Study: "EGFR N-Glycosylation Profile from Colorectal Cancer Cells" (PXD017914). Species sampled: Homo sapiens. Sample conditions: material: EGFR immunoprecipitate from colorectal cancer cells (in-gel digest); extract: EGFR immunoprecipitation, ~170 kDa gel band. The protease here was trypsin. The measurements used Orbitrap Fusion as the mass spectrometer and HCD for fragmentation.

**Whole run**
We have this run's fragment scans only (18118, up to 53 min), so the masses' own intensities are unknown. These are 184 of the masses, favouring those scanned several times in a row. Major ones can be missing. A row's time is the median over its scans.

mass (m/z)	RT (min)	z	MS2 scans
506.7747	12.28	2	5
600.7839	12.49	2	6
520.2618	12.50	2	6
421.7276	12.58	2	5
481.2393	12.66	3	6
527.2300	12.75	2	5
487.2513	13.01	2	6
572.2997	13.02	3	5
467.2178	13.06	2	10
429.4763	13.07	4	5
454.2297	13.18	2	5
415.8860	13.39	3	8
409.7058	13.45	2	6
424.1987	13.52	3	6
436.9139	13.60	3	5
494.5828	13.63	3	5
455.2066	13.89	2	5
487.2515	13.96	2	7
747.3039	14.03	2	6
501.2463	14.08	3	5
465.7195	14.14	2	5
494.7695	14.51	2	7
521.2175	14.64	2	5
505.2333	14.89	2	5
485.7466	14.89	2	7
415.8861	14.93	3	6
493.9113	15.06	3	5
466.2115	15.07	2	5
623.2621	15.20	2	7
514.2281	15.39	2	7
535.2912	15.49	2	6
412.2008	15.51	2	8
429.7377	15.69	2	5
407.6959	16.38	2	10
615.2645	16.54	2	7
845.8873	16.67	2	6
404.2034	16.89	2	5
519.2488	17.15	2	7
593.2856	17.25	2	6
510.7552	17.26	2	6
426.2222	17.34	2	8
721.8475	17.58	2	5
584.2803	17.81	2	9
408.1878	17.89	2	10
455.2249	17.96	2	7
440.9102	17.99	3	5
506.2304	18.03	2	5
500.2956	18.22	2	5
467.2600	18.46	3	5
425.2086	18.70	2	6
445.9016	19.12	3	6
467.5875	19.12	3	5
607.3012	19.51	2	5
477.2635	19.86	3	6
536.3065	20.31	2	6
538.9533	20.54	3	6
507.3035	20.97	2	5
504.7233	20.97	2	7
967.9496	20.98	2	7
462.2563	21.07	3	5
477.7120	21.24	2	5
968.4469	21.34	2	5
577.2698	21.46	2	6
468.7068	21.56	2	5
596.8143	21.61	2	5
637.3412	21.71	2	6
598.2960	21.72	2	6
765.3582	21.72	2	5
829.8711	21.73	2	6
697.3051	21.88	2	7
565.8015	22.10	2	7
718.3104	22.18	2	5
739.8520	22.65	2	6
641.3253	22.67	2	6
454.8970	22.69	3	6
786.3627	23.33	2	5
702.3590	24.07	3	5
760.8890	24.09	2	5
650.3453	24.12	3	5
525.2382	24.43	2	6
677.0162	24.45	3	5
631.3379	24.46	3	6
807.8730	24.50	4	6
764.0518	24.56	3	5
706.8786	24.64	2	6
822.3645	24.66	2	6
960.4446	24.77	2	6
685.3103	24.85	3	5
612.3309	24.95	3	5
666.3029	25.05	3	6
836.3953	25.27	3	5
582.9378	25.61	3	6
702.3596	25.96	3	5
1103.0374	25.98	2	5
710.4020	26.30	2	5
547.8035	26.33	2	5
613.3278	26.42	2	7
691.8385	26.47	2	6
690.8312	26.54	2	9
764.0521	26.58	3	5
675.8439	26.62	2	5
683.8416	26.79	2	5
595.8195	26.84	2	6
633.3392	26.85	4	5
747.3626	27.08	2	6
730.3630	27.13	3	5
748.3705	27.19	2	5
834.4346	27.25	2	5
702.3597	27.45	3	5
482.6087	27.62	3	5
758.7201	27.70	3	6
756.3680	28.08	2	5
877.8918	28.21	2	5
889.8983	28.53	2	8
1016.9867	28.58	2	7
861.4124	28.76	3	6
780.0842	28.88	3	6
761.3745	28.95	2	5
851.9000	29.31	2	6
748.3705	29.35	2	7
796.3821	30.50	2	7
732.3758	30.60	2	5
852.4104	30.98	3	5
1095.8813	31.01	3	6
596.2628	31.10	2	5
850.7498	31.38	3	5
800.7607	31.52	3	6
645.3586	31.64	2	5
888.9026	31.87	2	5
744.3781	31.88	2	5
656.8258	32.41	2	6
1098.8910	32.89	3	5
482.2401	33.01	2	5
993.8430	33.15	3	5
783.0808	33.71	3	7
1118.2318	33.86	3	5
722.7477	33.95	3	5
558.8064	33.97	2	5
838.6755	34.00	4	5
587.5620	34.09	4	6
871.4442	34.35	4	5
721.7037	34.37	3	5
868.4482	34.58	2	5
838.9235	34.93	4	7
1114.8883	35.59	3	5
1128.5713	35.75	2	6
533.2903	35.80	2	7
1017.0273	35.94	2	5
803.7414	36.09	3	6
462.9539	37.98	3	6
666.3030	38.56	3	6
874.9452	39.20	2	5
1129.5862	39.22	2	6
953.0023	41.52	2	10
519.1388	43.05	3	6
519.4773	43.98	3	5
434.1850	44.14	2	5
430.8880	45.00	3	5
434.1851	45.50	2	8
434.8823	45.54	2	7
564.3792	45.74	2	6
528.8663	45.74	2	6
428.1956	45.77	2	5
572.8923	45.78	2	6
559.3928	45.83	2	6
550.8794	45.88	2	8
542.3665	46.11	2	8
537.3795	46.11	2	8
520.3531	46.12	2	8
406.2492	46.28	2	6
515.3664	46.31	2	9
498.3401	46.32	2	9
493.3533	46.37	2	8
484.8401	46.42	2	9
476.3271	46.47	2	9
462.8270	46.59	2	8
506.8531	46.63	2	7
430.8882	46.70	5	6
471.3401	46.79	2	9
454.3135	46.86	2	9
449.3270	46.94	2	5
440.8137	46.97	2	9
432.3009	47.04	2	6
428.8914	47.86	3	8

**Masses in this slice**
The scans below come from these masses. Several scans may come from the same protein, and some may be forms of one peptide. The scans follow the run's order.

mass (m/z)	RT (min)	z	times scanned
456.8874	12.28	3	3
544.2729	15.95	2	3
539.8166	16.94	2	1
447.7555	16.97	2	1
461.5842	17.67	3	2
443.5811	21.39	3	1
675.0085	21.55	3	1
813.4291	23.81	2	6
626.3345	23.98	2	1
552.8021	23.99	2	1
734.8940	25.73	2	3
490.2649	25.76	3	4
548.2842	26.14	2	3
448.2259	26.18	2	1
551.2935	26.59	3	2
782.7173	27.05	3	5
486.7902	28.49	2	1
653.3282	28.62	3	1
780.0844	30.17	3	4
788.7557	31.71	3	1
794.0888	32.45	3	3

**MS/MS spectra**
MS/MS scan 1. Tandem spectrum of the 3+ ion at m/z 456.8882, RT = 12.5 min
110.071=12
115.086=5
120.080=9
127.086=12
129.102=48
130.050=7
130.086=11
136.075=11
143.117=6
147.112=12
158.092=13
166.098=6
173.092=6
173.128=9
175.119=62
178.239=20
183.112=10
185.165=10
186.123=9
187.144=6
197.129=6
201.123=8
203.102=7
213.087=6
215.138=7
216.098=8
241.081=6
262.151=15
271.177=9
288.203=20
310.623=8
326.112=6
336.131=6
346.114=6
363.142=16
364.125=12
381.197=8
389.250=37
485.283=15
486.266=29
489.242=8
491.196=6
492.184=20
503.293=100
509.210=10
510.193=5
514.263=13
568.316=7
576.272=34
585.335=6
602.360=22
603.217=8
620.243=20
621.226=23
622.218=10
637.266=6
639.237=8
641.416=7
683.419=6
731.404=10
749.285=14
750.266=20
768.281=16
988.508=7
Best hit: [Acetyl]-SNHEQEVNTLR (very likely)
From: Keratin, type I cuticular Ha1 (KRT31, Q15323) (or a close relative), a common contaminant
Fragment annotation: 110.071 immonium H, 130.050 b1, 158.092 y1-NH3, 175.119 y1, 186.123 y3-H2O^2+, 187.144 TL-CO internal, 197.129 TL-H2O internal, 215.138 TL internal, 216.098 a2, 271.177 y2-NH3, 288.203 y2, 310.623 b5-H2O^2+, 363.142 b3-H2O, 364.125 b3-NH3, 389.250 y3, 485.283 y4-H2O, 486.266 y4-NH3, 492.184 b4-H2O, 503.293 y4, 509.210 NHEQ internal, 510.193 b4, 585.335 y5-NH3, 602.360 y5, 620.243 b5-H2O, 621.226 b5-NH3, 731.404 y6, 749.285 b6-H2O, 750.266 b6-NH3, 988.508 y8

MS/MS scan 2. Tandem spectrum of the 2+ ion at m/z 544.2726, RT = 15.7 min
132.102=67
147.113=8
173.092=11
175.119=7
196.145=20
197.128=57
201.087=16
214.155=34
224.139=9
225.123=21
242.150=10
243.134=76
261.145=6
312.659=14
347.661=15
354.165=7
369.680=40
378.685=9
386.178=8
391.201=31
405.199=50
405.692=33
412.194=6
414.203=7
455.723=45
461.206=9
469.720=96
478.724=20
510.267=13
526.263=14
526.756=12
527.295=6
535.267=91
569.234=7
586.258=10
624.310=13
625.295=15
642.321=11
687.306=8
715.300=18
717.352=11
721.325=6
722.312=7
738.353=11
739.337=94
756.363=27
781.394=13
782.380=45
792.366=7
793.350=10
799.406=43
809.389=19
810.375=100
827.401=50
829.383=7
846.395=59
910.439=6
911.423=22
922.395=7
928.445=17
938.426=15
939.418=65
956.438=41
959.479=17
Best hit: QLERDNAEL (near certain)
From: Keratin, type I cuticular Ha1 (KRT31, Q15323) (or a close relative), a common contaminant
Fragment annotation: 132.102 y1, 173.092 AE-CO internal, 201.087 AE internal, 214.155 a2, 224.139 b2-H2O, 225.123 b2-NH3, 242.150 b2, 243.134 y2-H2O, 261.145 y2, 312.659 b5-H2O^2+, 354.165 b3-NH3, 369.680 b6-H2O^2+, 378.685 b6^2+, 386.178 RDN internal, 405.199 b7-H2O^2+, 405.692 b7-NH3^2+, 414.203 b7^2+, 469.720 b8-H2O^2+, 478.724 b8^2+, 510.267 b4-NH3, 527.295 b4, 535.267 p-H2O^2+, 624.310 b5-H2O, 625.295 b5-NH3, 642.321 b5, 717.352 y6, 738.353 b6-H2O, 739.337 b6-NH3, 756.363 b6, 799.406 a7, 809.389 b7-H2O, 810.375 b7-NH3, 827.401 b7, 846.395 y7, 928.445 a8, 938.426 b8-H2O, 939.418 b8-NH3, 956.438 b8, 959.479 y8

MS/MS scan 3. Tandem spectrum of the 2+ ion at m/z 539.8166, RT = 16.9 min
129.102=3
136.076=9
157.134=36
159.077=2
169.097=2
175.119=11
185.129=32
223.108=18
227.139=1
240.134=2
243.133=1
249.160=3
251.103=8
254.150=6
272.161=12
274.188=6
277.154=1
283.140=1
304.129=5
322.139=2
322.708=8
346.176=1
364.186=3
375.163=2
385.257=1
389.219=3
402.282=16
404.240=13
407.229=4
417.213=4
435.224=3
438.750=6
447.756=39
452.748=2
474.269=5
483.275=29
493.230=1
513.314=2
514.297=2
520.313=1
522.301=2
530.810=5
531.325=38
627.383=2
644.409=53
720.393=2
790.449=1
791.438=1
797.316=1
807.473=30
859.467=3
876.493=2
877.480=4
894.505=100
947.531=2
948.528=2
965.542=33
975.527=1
Best hit: LASYLEKVR (near certain)
From: Keratin, type I cuticular Ha1 (KRT31, Q15323) (or a close relative), a common contaminant
Fragment annotation: 136.076 immonium Y, 157.134 a2, 159.077 AS internal, 175.119 y1, 185.129 b2, 223.108 SY-CO internal, 243.133 LE internal, 249.160 YL-CO internal, 251.103 SY internal, 254.150 b3-H2O, 272.161 b3, 274.188 y2, 277.154 YL internal, 304.129 ASY-H2O internal, 322.139 ASY internal, 322.708 y5^2+, 346.176 SYL-H2O internal, 364.186 SYL internal, 385.257 y3-NH3, 402.282 y3, 404.240 y6^2+, 407.229 a4, 417.213 b4-H2O, 435.224 b4, 438.750 y7-H2O^2+, 447.756 y7^2+, 474.269 y8-H2O^2+, 483.275 y8^2+, 493.230 SYLE internal, 513.314 y4-H2O, 514.297 y4-NH3, 530.810 p-H2O^2+, 531.325 y4, 627.383 y5-NH3, 644.409 y5, 790.449 y6-NH3, 807.473 y6, 876.493 y7-H2O, 877.480 y7-NH3, 894.505 y7, 947.531 y8-H2O, 948.528 y8-H2O iso1, 965.542 y8

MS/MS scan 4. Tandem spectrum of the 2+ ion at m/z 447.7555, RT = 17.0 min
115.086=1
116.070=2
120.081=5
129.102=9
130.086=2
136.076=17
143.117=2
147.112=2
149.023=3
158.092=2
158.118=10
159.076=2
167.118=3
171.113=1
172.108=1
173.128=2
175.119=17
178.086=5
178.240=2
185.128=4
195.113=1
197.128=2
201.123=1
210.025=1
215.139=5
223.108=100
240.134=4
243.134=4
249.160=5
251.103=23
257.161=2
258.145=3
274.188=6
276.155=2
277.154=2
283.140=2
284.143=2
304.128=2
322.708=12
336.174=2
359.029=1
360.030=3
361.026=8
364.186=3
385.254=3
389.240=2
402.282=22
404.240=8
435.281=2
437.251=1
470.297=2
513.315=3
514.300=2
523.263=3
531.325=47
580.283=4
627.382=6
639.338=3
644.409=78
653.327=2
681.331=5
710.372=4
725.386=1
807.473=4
Compared with scan 3, the neutral mass is about 184.12 Da lighter. The peaks in common include that scan's y1, y2, y3, y4, y5, y5^2+, y6 and y6^2+. Shifted by that mass: scan 3's b4 to 251.103 (b2 here).
Best hit: SYLEKVR (very likely); else SYIEKVR (long shot)
The sequence fits with Ile and with Leu.
From: Keratin, type I cuticular Ha1 (KRT31, Q15323) (or a close relative), a common contaminant
Fragment annotation, assuming the first: 136.076 immonium Y, 158.092 y1-NH3, 175.119 y1, 215.139 LE-CO internal, 223.108 a2, 240.134 EK-H2O internal, 243.134 LE internal, 249.160 YL-CO internal, 251.103 b2, 257.161 y2-NH3, 258.145 EK internal, 274.188 y2, 277.154 YL internal, 322.708 y5^2+, 364.186 b3, 385.254 y3-NH3, 402.282 y3, 404.240 y6^2+, 470.297 LEKV internal, 513.315 y4-H2O, 514.300 y4-NH3, 531.325 y4, 627.382 y5-NH3, 644.409 y5, 807.473 y6

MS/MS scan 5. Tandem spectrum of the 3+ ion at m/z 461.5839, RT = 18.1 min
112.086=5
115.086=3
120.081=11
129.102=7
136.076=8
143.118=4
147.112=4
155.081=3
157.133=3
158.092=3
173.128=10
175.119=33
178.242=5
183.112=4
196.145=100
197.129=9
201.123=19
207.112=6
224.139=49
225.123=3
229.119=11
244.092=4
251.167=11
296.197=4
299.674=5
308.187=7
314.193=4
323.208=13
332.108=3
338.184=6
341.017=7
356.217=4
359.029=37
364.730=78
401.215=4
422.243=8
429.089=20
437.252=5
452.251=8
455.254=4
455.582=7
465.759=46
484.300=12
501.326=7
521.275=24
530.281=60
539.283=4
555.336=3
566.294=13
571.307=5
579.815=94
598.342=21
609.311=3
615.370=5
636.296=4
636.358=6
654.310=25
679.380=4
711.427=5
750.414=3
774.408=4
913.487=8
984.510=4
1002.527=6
Best hit: [Gln->pyro-Glu]-QLVESDINGLRR (near certain)
From: Keratin, type I cuticular Ha1 (KRT31, Q15323) (or a close relative), a common contaminant
Fragment annotation: 112.086 immonium R-NH3, 158.092 y1-NH3, 175.119 y1, 197.129 a2, 201.123 VE-CO internal, 207.112 b2-H2O, 225.123 b2, 229.119 VE internal, 251.167 y4^2+, 296.197 a3, 299.674 y5-NH3^2+, 308.187 y5^2+, 314.193 y2-NH3, 332.108 ESD internal, 356.217 y6-NH3^2+, 364.730 y6^2+, 422.243 y7^2+, 455.582 p-H2O^3+, 465.759 y8^2+, 484.300 y4-NH3, 501.326 y4, 521.275 y9-H2O^2+, 530.281 y9^2+, 571.307 y10-NH3^2+, 579.815 y10^2+, 598.342 y5-NH3, 615.370 y5, 636.358 y11^2+, 711.427 y6-NH3, 913.487 y8-NH3

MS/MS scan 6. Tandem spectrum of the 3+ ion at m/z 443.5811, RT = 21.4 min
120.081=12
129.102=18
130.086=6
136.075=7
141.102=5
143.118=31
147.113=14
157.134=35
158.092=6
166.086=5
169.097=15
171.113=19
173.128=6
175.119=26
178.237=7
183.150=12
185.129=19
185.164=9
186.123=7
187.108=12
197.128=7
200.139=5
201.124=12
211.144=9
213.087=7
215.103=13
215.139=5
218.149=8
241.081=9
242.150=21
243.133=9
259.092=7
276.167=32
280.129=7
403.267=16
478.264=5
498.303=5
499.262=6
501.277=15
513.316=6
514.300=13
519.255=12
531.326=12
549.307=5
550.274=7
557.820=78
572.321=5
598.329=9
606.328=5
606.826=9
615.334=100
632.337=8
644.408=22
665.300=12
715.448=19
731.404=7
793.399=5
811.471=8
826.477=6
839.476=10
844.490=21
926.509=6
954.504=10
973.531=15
Best hit: VDLNRVLNETR (near certain)
From: Keratin, type I cuticular Ha1 (KRT31, Q15323) (or a close relative), a common contaminant
Fragment annotation: 158.092 y1-NH3, 175.119 y1, 187.108 a2, 215.103 b2, 276.167 y2, 499.262 DLNR internal, 501.277 y8^2+, 519.255 y4, 549.307 y9-NH3^2+, 557.820 y9^2+, 598.329 b5, 606.328 y10-H2O^2+, 606.826 y10-NH3^2+, 615.334 y10^2+, 632.337 y5, 731.404 y6

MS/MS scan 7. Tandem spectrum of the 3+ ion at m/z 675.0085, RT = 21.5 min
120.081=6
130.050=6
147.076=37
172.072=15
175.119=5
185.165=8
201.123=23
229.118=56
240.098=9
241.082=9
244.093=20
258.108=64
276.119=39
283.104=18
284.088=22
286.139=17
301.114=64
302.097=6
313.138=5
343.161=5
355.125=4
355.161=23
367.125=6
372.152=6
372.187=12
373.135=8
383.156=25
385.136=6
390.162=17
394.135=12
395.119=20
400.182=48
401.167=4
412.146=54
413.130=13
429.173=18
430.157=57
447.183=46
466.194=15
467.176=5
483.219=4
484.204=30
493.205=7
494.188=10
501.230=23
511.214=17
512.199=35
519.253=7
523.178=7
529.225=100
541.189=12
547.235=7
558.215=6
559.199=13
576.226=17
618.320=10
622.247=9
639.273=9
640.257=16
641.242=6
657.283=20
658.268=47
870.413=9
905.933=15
Best hit: VLN[Deamidated]ETRSQYEALVETNR (long shot); else VLNETRSQ[Deamidated]YEALVETNR (long shot)
The doubt is over which residue is modified.
From: Keratin, type I cuticular Ha1 (KRT31, Q15323) (or a close relative), a common contaminant, if the peptide is right
Fragment annotation, assuming the first: 175.119 y1, 185.165 a2, 519.253 y4, 618.320 y5, 905.933 y15^2+

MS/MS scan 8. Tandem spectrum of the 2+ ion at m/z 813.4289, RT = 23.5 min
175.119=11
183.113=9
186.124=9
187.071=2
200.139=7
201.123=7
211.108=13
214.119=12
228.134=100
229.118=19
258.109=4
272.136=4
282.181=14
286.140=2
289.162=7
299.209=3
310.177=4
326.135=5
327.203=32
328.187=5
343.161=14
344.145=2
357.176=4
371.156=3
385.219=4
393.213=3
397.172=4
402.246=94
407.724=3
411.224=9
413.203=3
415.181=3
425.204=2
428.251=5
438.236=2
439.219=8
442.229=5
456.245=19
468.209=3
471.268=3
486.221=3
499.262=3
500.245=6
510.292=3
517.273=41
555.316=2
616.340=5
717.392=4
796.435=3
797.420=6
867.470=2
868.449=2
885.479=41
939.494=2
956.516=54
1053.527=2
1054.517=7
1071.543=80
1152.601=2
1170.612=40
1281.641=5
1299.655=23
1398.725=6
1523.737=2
Best hit: LNVEVDAAPTVDLNR (near certain)
From: Keratin, type I cuticular Ha1 (KRT31, Q15323) (or a close relative), a common contaminant
Fragment annotation: 175.119 y1, 183.113 TV-H2O internal, 186.124 NV-CO internal, 187.071 DA internal, 200.139 a2, 201.123 TV internal, 211.108 b2-NH3, 214.119 NV internal, 228.134 b2, 229.118 VE internal, 258.109 DAA internal, 272.136 y2-NH3, 286.140 VDA internal, 289.162 y2, 299.209 a3, 310.177 b3-NH3, 326.135 EVD-H2O internal, 327.203 b3, 328.187 VEV internal, 343.161 NVE internal, 344.145 EVD internal, 357.176 VDAA internal, 385.219 y3-NH3, 402.246 y3, 407.724 y7^2+, 413.203 PTVD internal, 415.181 EVDA internal, 428.251 a4, 438.236 b4-H2O, 439.219 b4-NH3, 442.229 NVEV internal, 456.245 b4, 499.262 y4-H2O, 500.245 y4-NH3, 517.273 y4, 555.316 b5, 616.340 y5, 717.392 y6, 796.435 y7-H2O, 797.420 y7-NH3, 867.470 y8-H2O, 868.449 y8-NH3, 885.479 y8, 939.494 y9-NH3, 956.516 y9, 1053.527 y10-H2O, 1054.517 y10-NH3, 1071.543 y10, 1152.601 y11-H2O, 1170.612 y11, 1281.641 y12-H2O, 1299.655 y12, 1398.725 y13

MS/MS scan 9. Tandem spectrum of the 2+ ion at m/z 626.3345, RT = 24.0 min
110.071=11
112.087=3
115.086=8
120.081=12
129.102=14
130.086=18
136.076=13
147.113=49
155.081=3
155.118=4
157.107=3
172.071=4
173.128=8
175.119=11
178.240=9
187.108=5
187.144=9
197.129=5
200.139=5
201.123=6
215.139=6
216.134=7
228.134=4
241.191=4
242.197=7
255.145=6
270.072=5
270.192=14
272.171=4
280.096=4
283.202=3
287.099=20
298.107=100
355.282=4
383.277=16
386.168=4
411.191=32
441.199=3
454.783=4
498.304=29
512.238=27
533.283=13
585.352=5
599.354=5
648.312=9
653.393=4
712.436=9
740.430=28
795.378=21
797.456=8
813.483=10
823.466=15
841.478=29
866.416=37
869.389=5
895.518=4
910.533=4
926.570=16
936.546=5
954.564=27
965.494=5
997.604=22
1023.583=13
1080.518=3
Best hit: RILDELTLC[Trioxidation]K (very likely)
From: Keratin, type I cuticular Ha1 (KRT31, Q15323) (or a close relative), a common contaminant
Fragment annotation: 112.087 immonium R-NH3, 129.102 y1-H2O, 130.086 y1-NH3, 147.113 y1, 187.144 LT-CO internal, 197.129 LT-H2O internal, 215.139 LT internal, 242.197 a2, 270.192 b2, 280.096 y2-H2O, 298.107 y2, 355.282 a3, 383.277 b3, 411.191 y3, 498.304 b4, 512.238 y4, 712.436 a6, 740.430 b6, 813.483 a7, 823.466 b7-H2O, 841.478 b7, 869.389 y7, 926.570 a8, 936.546 b8-H2O, 954.564 b8

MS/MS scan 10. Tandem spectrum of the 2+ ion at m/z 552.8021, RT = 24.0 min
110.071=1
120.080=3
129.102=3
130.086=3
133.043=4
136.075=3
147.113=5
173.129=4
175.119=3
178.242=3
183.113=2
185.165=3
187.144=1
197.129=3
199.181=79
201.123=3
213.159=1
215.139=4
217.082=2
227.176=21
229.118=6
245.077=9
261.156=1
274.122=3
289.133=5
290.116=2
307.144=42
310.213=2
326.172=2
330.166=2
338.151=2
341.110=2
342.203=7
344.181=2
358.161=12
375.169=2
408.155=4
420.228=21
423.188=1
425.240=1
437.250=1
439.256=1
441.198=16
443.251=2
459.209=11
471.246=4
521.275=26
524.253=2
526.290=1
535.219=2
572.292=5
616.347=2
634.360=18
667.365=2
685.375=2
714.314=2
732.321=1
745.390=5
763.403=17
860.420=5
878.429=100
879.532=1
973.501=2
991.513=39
Best hit: ILDELTLC[Carbamidomethyl]K (near certain)
From: Keratin, type I cuticular Ha1 (KRT31, Q15323) (or a close relative), a common contaminant
Fragment annotation: 129.102 y1-H2O, 130.086 y1-NH3, 133.043 immonium C(cam), 147.113 y1, 187.144 LT-CO internal, 197.129 LT-H2O internal, 199.181 a2, 201.123 LD-CO internal, 215.139 LT internal, 217.082 DE-CO internal, 227.176 b2, 229.118 LD internal, 245.077 DE internal, 274.122 LC[Carbamidomethyl] internal, 289.133 y2-H2O, 290.116 y2-NH3, 307.144 y2, 326.172 ELT-H2O internal, 342.203 b3, 344.181 ELT internal, 358.161 LDE internal, 375.169 TLC[Carbamidomethyl] internal, 420.228 y3, 443.251 a4, 459.209 DELT internal, 471.246 b4, 521.275 y4, 616.347 y5-H2O, 634.360 y5, 667.365 b6-H2O, 685.375 b6, 745.390 y6-H2O, 763.403 y6, 860.420 y7-H2O, 878.429 y7, 973.501 y8-H2O, 991.513 y8

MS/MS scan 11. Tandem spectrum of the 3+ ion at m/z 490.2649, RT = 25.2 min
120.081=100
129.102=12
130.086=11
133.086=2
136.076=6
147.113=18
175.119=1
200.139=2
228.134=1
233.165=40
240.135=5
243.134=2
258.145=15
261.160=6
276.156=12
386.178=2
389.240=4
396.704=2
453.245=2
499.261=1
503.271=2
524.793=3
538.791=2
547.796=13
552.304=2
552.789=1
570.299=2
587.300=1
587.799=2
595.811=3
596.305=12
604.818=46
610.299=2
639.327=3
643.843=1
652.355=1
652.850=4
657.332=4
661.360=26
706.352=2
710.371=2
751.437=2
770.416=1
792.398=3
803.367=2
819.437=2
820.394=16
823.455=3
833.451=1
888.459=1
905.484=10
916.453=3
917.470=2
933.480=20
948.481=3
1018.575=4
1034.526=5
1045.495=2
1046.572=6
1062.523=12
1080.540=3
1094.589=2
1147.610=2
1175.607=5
Best hit: FLNDRLASYLEK (near certain)
From: Keratin, type I cuticular Ha1 (KRT31, Q15323) (or a close relative), a common contaminant
Fragment annotation: 120.081 immonium F, 129.102 y1-H2O, 130.086 y1-NH3, 136.076 immonium Y, 147.113 y1, 200.139 LN-CO internal, 228.134 LN internal, 233.165 a2, 243.134 LE internal, 258.145 y2-H2O, 261.160 b2, 276.156 y2, 386.178 NDR internal, 389.240 y3, 499.261 LNDR internal, 538.791 y9-H2O^2+, 547.796 y9^2+, 552.304 y4, 595.811 y10-H2O^2+, 596.305 y10-NH3^2+, 604.818 y10^2+, 652.355 y11-H2O^2+, 652.850 y11-NH3^2+, 661.360 y11^2+, 710.371 y6, 823.455 y7, 1080.540 b9, 1094.589 y9

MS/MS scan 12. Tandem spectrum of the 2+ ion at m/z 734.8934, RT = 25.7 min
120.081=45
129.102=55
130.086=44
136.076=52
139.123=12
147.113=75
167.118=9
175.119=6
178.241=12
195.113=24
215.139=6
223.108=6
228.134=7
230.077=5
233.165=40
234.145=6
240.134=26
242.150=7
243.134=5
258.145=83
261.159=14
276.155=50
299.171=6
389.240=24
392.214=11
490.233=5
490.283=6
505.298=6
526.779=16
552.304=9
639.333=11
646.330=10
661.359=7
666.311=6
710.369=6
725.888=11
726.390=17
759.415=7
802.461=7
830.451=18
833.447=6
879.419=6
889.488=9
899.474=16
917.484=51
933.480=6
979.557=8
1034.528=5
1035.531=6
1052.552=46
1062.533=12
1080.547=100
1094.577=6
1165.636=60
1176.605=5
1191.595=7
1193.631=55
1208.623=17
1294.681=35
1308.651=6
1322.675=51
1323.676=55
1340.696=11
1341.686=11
Same neutral mass as scan 11, in a different charge state and at about the same time. Recurring here: scan 11's b9, y1, y2, y3, y4, y6, y9 and y11^2+.
Best hit: FLNDRLASYLEK (near certain)
From: Keratin, type I cuticular Ha1 (KRT31, Q15323) (or a close relative), a common contaminant
Fragment annotation: 120.081 immonium F, 129.102 y1-H2O, 130.086 y1-NH3, 136.076 immonium Y, 147.113 y1, 215.139 LE-CO internal, 228.134 LN internal, 230.077 ND internal, 233.165 a2, 243.134 LE internal, 258.145 y2-H2O, 261.159 b2, 276.155 y2, 389.240 y3, 490.233 b4, 490.283 y8^2+, 552.304 y4, 639.333 y5, 646.330 b5, 661.359 y11^2+, 710.369 y6, 725.888 p-H2O^2+, 726.390 p-H2O^2+ iso1, 759.415 b6, 802.461 a7, 830.451 b7, 889.488 a8, 899.474 b8-H2O, 917.484 b8, 979.557 y8, 1052.552 a9, 1062.533 b9-H2O, 1080.547 b9, 1094.577 y9, 1165.636 a10, 1176.605 b10-NH3, 1191.595 y10-NH3, 1193.631 b10, 1208.623 y10, 1294.681 a11, 1322.675 b11, 1323.676 b11 iso1

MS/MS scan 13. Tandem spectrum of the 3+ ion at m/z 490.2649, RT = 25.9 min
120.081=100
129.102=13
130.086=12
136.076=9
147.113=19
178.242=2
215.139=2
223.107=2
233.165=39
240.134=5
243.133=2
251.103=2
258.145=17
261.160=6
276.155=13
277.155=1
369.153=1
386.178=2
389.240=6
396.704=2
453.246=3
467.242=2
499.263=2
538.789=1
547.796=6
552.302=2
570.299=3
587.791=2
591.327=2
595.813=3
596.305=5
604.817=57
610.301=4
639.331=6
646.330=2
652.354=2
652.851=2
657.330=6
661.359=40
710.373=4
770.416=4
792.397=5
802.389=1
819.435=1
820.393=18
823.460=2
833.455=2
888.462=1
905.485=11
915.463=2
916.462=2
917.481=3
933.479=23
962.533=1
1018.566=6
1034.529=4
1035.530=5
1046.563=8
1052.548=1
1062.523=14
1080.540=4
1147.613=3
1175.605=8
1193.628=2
The same precursor as scan 11. The peaks in common include that scan's y2, y3, y4, y6, y7, y9^2+, y10^2+ and y11^2+.
Best hit: FLNDRLASYLEK (near certain)
From: Keratin, type I cuticular Ha1 (KRT31, Q15323) (or a close relative), a common contaminant
Fragment annotation: 120.081 immonium F, 129.102 y1-H2O, 130.086 y1-NH3, 136.076 immonium Y, 147.113 y1, 215.139 LE-CO internal, 223.107 SY-CO internal, 233.165 a2, 243.133 LE internal, 251.103 SY internal, 258.145 y2-H2O, 261.160 b2, 276.155 y2, 277.155 YL internal, 386.178 NDR internal, 389.240 y3, 499.263 LNDR internal, 538.789 y9-H2O^2+, 547.796 y9^2+, 552.302 y4, 595.813 y10-H2O^2+, 596.305 y10-NH3^2+, 604.817 y10^2+, 639.331 y5, 646.330 b5, 652.354 y11-H2O^2+, 652.851 y11-NH3^2+, 661.359 y11^2+, 710.373 y6, 823.460 y7, 917.481 b8, 962.533 y8-NH3, 1052.548 a9, 1080.540 b9, 1193.628 b10

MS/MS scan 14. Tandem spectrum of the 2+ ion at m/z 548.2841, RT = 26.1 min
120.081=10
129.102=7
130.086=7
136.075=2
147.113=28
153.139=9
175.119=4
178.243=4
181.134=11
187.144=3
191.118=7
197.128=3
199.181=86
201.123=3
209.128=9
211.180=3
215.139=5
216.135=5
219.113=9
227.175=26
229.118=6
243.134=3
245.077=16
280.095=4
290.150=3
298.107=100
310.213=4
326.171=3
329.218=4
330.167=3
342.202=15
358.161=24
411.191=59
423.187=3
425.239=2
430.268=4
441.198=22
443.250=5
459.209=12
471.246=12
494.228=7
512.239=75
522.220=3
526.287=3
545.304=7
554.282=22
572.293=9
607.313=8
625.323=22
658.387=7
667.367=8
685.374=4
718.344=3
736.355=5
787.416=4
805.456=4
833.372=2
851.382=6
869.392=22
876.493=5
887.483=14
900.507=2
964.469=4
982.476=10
Relative to scan 10, this peptide measures about 9.04 Da lighter. Shared peaks include that scan's b2, b3, b4, b6 and y1. Moved by the same mass: scan 10's y2 to 298.107, y3 to 411.191, y4 to 512.239, y5 to 625.323, y7 to 869.392.
Best hit: ILDELTLC[Trioxidation]K (very likely)
From: Keratin, type I cuticular Ha1 (KRT31, Q15323) (or a close relative), a common contaminant
Fragment annotation: 129.102 y1-H2O, 130.086 y1-NH3, 147.113 y1, 187.144 LT-CO internal, 197.128 LT-H2O internal, 199.181 a2, 201.123 LD-CO internal, 215.139 LT internal, 227.175 b2, 229.118 LD internal, 243.134 EL internal, 245.077 DE internal, 280.095 y2-H2O, 298.107 y2, 342.202 b3, 358.161 LDE internal, 411.191 y3, 443.250 a4, 459.209 DELT internal, 471.246 b4, 494.228 y4-H2O, 512.239 y4, 607.313 y5-H2O, 625.323 y5, 667.367 b6-H2O, 685.374 b6, 736.355 y6-H2O, 851.382 y7-H2O, 869.392 y7, 964.469 y8-H2O, 982.476 y8

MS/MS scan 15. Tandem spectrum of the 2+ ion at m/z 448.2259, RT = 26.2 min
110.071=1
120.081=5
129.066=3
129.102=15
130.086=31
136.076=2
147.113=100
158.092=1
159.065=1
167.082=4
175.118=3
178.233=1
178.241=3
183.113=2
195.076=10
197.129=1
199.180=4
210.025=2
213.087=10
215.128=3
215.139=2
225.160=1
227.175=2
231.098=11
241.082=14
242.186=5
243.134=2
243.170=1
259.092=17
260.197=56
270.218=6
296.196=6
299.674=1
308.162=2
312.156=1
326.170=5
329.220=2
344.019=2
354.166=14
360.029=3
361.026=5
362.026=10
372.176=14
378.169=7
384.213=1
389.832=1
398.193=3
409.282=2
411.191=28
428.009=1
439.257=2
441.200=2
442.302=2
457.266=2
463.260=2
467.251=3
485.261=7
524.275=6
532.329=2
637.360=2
Best hit: EELLC[Trioxidation]LK (toss-up); else EELIC[Trioxidation]LK (toss-up)
The sequence fits with Ile and with Leu.
From: Keratin, type I cuticular Ha1 (KRT31, Q15323) (or a close relative), a common contaminant
Fragment annotation, assuming the first: 129.102 y1-H2O, 130.086 y1-NH3, 147.113 y1, 199.180 LL-CO internal, 215.139 EL-CO internal, 227.175 LL internal, 231.098 a2, 241.082 b2-H2O, 242.186 y2-H2O, 243.134 EL internal, 243.170 y2-NH3, 259.092 b2, 260.197 y2, 354.166 b3-H2O, 372.176 b3, 378.169 LLC[Trioxidation] internal, 411.191 y3, 457.266 a4, 467.251 b4-H2O, 485.261 b4, 524.275 y4, 637.360 y5

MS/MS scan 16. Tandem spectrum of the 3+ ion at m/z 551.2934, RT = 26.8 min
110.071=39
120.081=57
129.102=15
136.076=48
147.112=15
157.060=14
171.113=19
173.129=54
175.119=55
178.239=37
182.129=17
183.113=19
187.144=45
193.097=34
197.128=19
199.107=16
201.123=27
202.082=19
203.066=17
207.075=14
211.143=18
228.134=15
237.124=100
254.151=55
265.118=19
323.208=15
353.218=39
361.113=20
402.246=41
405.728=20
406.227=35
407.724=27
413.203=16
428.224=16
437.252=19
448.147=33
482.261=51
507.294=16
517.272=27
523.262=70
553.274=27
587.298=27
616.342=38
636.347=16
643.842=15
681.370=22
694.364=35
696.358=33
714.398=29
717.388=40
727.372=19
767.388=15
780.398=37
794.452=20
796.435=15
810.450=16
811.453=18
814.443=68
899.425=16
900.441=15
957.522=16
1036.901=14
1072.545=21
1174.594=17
Against scan 8, this peptide measures about 26.02 Da heavier. The peaks in common include scan 8's y1, y3, y4, y5, y6 and y7^2+. Shifted by that mass: scan 8's b2 to 254.151, b3 to 353.218, b4 to 482.261.
Best hit: [Delta:H(2)C(2)]-LNVEVDAAPTVDLNR (very likely)
From: Keratin, type I cuticular Ha1 (KRT31, Q15323) (or a close relative), a common contaminant
Fragment annotation: 175.119 y1, 237.124 b2-NH3, 254.151 b2, 353.218 b3, 402.246 y3, 407.724 y7^2+, 413.203 PTVD internal, 482.261 b4, 517.272 y4, 616.342 y5, 696.358 b6, 717.388 y6, 767.388 b7, 796.435 y7-H2O, 814.443 y7

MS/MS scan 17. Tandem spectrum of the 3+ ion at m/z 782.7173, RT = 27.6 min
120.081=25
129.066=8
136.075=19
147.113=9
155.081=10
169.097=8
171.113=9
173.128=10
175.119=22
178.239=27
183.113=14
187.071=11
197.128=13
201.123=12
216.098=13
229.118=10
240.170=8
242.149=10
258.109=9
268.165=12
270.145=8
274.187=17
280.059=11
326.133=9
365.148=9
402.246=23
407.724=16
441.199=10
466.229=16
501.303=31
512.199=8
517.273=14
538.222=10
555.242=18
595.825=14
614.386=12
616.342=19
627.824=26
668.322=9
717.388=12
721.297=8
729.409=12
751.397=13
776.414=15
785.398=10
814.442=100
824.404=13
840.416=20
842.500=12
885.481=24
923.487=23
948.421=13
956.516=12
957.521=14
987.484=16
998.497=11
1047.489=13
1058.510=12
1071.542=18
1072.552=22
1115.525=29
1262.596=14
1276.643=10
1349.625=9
Compared with scan 8, the neutral mass is about 720.29 Da heavier. Shared peaks include that scan's y3, y4, y5, y6, y7^2+, y8, y9 and y10. Shifted by that mass: that scan's b2 to 948.421 (b8 here), b3 to 1047.489 (b9 here).
Best hit: C[Trioxidation]QLGDRLNVEVDAAPTVDLNR (very likely)
From: Keratin, type I cuticular Ha1 (KRT31, Q15323) (or a close relative), a common contaminant
Fragment annotation: 175.119 y1, 258.109 DAA internal, 270.145 APT internal, 280.059 b2, 365.148 a3, 402.246 y3, 407.724 y7^2+, 517.273 y4, 616.342 y5, 717.388 y6, 721.297 b6, 814.442 y7, 885.481 y8, 948.421 b8, 956.516 y9, 957.521 y9 iso1, 1047.489 b9, 1071.542 y10, 1072.552 y10 iso1

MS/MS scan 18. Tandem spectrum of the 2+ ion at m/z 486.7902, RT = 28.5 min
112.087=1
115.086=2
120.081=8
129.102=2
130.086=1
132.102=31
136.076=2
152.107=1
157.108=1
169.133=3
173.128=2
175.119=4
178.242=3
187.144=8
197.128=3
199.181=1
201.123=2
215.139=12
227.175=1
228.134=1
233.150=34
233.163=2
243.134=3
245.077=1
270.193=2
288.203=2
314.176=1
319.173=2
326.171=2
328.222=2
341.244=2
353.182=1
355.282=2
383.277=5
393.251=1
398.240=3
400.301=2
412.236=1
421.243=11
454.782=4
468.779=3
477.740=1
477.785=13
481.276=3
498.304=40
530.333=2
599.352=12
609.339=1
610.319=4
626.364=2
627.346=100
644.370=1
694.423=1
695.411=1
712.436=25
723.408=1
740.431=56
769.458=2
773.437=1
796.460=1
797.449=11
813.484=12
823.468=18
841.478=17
Relative to scan 9, this peptide measures about 279.09 Da lighter. Shared peaks include that scan's b2, b3, b4, b6 and b7. Shifted by that mass: scan 9's y3 to 132.102 (y1 here), y4 to 233.150 (y2 here).
Best hit: RILDELTL (near certain)
From: Keratin, type I cuticular Ha1 (KRT31, Q15323) (or a close relative), a common contaminant
Fragment annotation: 112.087 immonium R-NH3, 132.102 y1, 199.181 IL-CO internal, 215.139 y2-H2O, 227.175 IL internal, 233.150 y2, 243.134 EL internal, 245.077 DE internal, 270.193 b2, 314.176 b5^2+, 328.222 y3-H2O, 355.282 a3, 383.277 b3, 412.236 b7-H2O^2+, 421.243 b7^2+, 477.785 p-H2O^2+, 481.276 b4-NH3, 498.304 b4, 599.352 a5, 609.339 b5-H2O, 610.319 b5-NH3, 627.346 b5, 712.436 a6, 723.408 b6-NH3, 740.431 b6, 813.484 a7, 823.468 b7-H2O, 841.478 b7

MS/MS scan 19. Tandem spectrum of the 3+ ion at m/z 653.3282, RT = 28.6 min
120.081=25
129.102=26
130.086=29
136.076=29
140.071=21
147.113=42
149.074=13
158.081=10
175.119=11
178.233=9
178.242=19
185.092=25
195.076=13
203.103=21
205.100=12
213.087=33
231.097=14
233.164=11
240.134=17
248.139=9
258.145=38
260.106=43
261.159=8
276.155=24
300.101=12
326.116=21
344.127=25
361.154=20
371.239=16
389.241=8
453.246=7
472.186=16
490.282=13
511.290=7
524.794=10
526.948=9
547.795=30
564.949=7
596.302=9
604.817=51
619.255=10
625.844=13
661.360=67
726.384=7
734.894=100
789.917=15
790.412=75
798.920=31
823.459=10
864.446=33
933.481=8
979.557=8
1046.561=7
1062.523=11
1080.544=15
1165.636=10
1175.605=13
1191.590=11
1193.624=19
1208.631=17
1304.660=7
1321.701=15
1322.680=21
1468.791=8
Against scan 11, this peptide measures about 489.19 Da heavier. Shared peaks include scan 11's y1, y2, y3, y7, y9^2+, y10^2+ and y11^2+.
Best hit: ETMQFLNDRLASYLEK (near certain)
From: Keratin, type I cuticular Ha1 (KRT31, Q15323) (or a close relative), a common contaminant
Fragment annotation: 120.081 immonium F, 129.102 y1-H2O, 130.086 y1-NH3, 136.076 immonium Y, 147.113 y1, 203.103 a2, 213.087 b2-H2O, 231.097 b2, 233.164 FL-CO internal, 258.145 y2-H2O, 260.106 MQ internal, 261.159 FL internal, 276.155 y2, 344.127 b3-H2O, 361.154 TMQ internal, 389.241 y3, 472.186 b4-H2O, 490.282 y8^2+, 547.795 y9^2+, 596.302 y10-NH3^2+, 604.817 y10^2+, 619.255 b5-H2O, 661.360 y11^2+, 726.384 y12-NH3^2+, 734.894 y12^2+, 789.917 y13-H2O^2+, 790.412 y13-NH3^2+, 798.920 y13^2+, 823.459 y7, 864.446 y14^2+, 979.557 y8, 1191.590 y10-NH3, 1208.631 y10, 1321.701 y11, 1468.791 y12

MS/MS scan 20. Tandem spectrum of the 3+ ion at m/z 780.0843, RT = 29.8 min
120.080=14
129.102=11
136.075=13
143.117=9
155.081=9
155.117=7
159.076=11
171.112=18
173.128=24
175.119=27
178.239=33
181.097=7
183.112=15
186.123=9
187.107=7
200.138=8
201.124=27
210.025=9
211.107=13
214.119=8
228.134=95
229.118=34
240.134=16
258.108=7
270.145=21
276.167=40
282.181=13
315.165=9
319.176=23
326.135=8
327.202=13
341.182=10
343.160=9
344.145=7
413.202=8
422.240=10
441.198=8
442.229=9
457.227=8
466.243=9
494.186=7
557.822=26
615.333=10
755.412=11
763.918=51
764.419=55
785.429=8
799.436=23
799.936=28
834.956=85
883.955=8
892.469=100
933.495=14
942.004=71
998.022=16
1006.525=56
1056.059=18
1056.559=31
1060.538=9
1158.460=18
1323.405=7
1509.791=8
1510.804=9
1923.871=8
Against scan 8, the neutral mass is about 712.39 Da heavier. The peaks in common include that scan's b2, b3 and y1. Shifted by that mass, divided by the ion's charge: scan 8's y7^2+ to 763.918 (y13^2+ here).
Best hit: LNVEVDAAPTVDLNRVLNETR (near certain)
From: Keratin, type I cuticular Ha1 (KRT31, Q15323) (or a close relative), a common contaminant
Fragment annotation: 173.128 TV-CO internal, 175.119 y1, 183.112 TV-H2O internal, 186.123 NV-CO internal, 200.138 a2, 201.124 TV internal, 211.107 b2-NH3, 214.119 NV internal, 228.134 b2, 229.118 VE internal, 240.134 AAP internal, 258.108 DAA internal, 270.145 APT internal, 276.167 y2, 326.135 EVD-H2O internal, 327.202 b3, 341.182 AAPT internal, 343.160 NVE internal, 344.145 EVD internal, 413.202 PTVD internal, 442.229 NVEV internal, 557.822 y9^2+, 615.333 y10^2+, 755.412 y13-NH3^2+, 763.918 y13^2+, 764.419 y13^2+ iso1, 799.436 y14^2+, 799.936 y14^2+ iso1, 834.956 y15^2+, 883.955 y16-NH3^2+, 892.469 y16^2+, 933.495 y17-NH3^2+, 942.004 y17^2+, 1006.525 y18^2+, 1056.059 y19^2+, 1056.559 y19^2+ iso1, 1509.791 y13-NH3, 1510.804 y13-NH3 iso1

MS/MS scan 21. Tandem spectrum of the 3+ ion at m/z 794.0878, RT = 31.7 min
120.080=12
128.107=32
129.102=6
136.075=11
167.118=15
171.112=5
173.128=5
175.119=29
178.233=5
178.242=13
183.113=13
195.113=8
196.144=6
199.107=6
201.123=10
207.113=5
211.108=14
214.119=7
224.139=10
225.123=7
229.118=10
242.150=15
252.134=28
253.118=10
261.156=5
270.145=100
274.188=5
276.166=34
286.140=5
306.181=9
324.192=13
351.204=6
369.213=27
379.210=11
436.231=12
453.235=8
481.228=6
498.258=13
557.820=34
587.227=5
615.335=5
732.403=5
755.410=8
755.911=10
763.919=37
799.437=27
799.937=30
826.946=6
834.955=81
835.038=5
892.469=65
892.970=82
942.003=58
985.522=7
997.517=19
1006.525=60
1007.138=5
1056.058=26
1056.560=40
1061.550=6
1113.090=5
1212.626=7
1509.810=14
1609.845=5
Best hit: [Acetyl]-LNVEVDAAPTVDLNRVLNETR (toss-up)
From: Keratin, type I cuticular Ha1 (KRT31, Q15323) (or a close relative), a common contaminant, if the peptide is right
Fragment annotation: 128.107 a1, 171.112 PT-CO internal, 173.128 TV-CO internal, 175.119 y1, 183.113 TV-H2O internal, 199.107 PT internal, 201.123 TV internal, 211.108 VE-H2O internal, 214.119 NV internal, 229.118 VE internal, 242.150 a2, 252.134 b2-H2O, 253.118 b2-NH3, 270.145 b2, 276.166 y2, 286.140 VDA internal, 351.204 b3-H2O, 369.213 b3, 481.228 b4-NH3, 498.258 b4, 557.820 y9^2+, 615.335 y10^2+, 755.410 y13-NH3^2+, 755.911 y13-NH3^2+ iso1, 763.919 y13^2+, 799.437 y14^2+, 799.937 y14^2+ iso1, 834.955 y15^2+, 892.469 y16^2+, 892.970 y16^2+ iso1, 942.003 y17^2+, 997.517 y18-H2O^2+, 1006.525 y18^2+, 1056.058 y19^2+, 1056.560 y19^2+ iso1, 1113.090 y20^2+, 1212.626 y10-NH3, 1509.810 y13-NH3

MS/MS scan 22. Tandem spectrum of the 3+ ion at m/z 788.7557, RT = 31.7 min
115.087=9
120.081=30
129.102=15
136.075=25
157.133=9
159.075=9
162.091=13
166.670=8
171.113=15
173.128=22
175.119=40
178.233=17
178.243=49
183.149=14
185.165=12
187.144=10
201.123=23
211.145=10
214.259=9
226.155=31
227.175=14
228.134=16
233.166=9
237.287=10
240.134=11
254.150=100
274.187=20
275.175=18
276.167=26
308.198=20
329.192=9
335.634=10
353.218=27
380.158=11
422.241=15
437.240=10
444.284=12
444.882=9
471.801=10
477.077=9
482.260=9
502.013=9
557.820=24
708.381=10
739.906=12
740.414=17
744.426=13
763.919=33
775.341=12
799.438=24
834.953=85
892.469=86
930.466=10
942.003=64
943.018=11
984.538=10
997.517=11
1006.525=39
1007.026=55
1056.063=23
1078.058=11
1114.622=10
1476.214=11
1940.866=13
Against scan 20, the neutral mass is about 26.01 Da heavier. The peaks in common include scan 20's y9^2+, y13^2+, y14^2+, y15^2+, y16^2+, y17^2+, y18^2+ and y19^2+. Shifted by that mass: that scan's b2 to 254.150, b3 to 353.218.
Best hit: [Delta:H(2)C(2)]-LNVEVDAAPTVDLNRVLNETR (likely)
From: Keratin, type I cuticular Ha1 (KRT31, Q15323) (or a close relative), a common contaminant, if the peptide is right
Fragment annotation: 173.128 TV-CO internal, 175.119 y1, 201.123 TV internal, 226.155 a2, 228.134 LN internal, 240.134 AAP internal, 254.150 b2, 276.167 y2, 353.218 b3, 482.260 b4, 557.820 y9^2+, 763.919 y13^2+, 799.438 y14^2+, 834.953 y15^2+, 892.469 y16^2+, 942.003 y17^2+, 997.517 y18-H2O^2+, 1006.525 y18^2+, 1007.026 y18^2+ iso1, 1056.063 y19^2+

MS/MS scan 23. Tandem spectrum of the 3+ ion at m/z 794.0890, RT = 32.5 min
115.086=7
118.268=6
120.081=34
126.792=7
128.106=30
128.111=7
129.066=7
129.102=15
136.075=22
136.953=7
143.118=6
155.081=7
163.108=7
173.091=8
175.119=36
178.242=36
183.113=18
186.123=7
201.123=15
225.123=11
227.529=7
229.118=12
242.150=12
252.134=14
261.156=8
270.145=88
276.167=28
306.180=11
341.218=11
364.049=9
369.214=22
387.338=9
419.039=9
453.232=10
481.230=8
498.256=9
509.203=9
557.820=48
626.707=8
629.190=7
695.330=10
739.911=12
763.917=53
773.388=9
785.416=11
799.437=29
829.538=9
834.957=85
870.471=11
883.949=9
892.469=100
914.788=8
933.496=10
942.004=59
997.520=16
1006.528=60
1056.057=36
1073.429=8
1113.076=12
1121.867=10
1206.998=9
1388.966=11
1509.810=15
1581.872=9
Relative to scan 20, this peptide measures about 42.01 Da heavier. The peaks in common include scan 20's y9^2+, y13^2+, y14^2+, y15^2+, y16^2+, y17^2+, y18^2+ and y19^2+. Shifted by that mass: that scan's b2 to 270.145, b3 to 369.214.
Best hit: [Acetyl]-LNVEVDAAPTVDLNRVLNETR (toss-up)
From: Keratin, type I cuticular Ha1 (KRT31, Q15323) (or a close relative), a common contaminant, if the peptide is right
Fragment annotation: 128.106 a1, 175.119 y1, 183.113 TV-H2O internal, 201.123 TV internal, 229.118 VE internal, 242.150 a2, 252.134 b2-H2O, 270.145 b2, 276.167 y2, 341.218 a3, 369.214 b3, 481.230 b4-NH3, 498.256 b4, 557.820 y9^2+, 695.330 b6-NH3, 763.917 y13^2+, 799.437 y14^2+, 834.957 y15^2+, 883.949 y16-NH3^2+, 892.469 y16^2+, 933.496 y17-NH3^2+, 942.004 y17^2+, 997.520 y18-H2O^2+, 1006.528 y18^2+, 1056.057 y19^2+, 1113.076 y20^2+, 1509.810 y13-NH3

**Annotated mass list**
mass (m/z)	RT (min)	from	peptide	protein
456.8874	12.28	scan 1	[Acetyl]-SNHEQEVNTLR	KRT31 (or a close relative), a contaminant
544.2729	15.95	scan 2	QLERDNAEL	KRT31 (or a close relative), a contaminant
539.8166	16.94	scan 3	LASYLEKVR	KRT31 (or a close relative), a contaminant
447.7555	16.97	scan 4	SYLEKVR	KRT31 (or a close relative), a contaminant
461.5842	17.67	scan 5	[Gln->pyro-Glu]-QLVESDINGLRR	KRT31 (or a close relative), a contaminant
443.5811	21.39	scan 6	VDLNRVLNETR	KRT31 (or a close relative), a contaminant
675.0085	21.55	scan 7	VLN[Deamidated]ETRSQYEALVETNR (only a guess)	KRT31 (or a close relative), a contaminant, if the peptide is right
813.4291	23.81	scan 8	LNVEVDAAPTVDLNR	KRT31 (or a close relative), a contaminant
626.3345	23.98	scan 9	RILDELTLC[Trioxidation]K	KRT31 (or a close relative), a contaminant
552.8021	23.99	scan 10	ILDELTLC[Carbamidomethyl]K	KRT31 (or a close relative), a contaminant
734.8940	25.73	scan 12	FLNDRLASYLEK	KRT31 (or a close relative), a contaminant
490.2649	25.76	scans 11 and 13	FLNDRLASYLEK	KRT31 (or a close relative), a contaminant
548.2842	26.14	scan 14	ILDELTLC[Trioxidation]K	KRT31 (or a close relative), a contaminant
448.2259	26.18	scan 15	EELLC[Trioxidation]LK (I or L uncertain)	KRT31 (or a close relative), a contaminant
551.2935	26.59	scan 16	[Delta:H(2)C(2)]-LNVEVDAAPTVDLNR	KRT31 (or a close relative), a contaminant
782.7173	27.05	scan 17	C[Trioxidation]QLGDRLNVEVDAAPTVDLNR	KRT31 (or a close relative), a contaminant
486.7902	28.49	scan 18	RILDELTL	KRT31 (or a close relative), a contaminant
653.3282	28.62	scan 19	ETMQFLNDRLASYLEK	KRT31 (or a close relative), a contaminant
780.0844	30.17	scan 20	LNVEVDAAPTVDLNRVLNETR	KRT31 (or a close relative), a contaminant
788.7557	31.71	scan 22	[Delta:H(2)C(2)]-LNVEVDAAPTVDLNRVLNETR (uncertain)	KRT31 (or a close relative), a contaminant, if the peptide is right
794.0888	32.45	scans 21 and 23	[Acetyl]-LNVEVDAAPTVDLNRVLNETR (uncertain)	KRT31 (or a close relative), a contaminant, if the peptide is right

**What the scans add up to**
- Scans 1, 2, 3, 4, 5, 6, 8, 9, 10, 11, 12, 13, 14, 15, 16, 17, 18, 19 and 20: 15 peptides of Keratin, type I cuticular Ha1 (KRT31, Q15323), a common contaminant. These scans cover residues 58-84, 153-173 and 185-229 of its 416 residues. 10 of the peptides could also come from a close relative. Scans 7, 21, 22 and 23 may belong here too.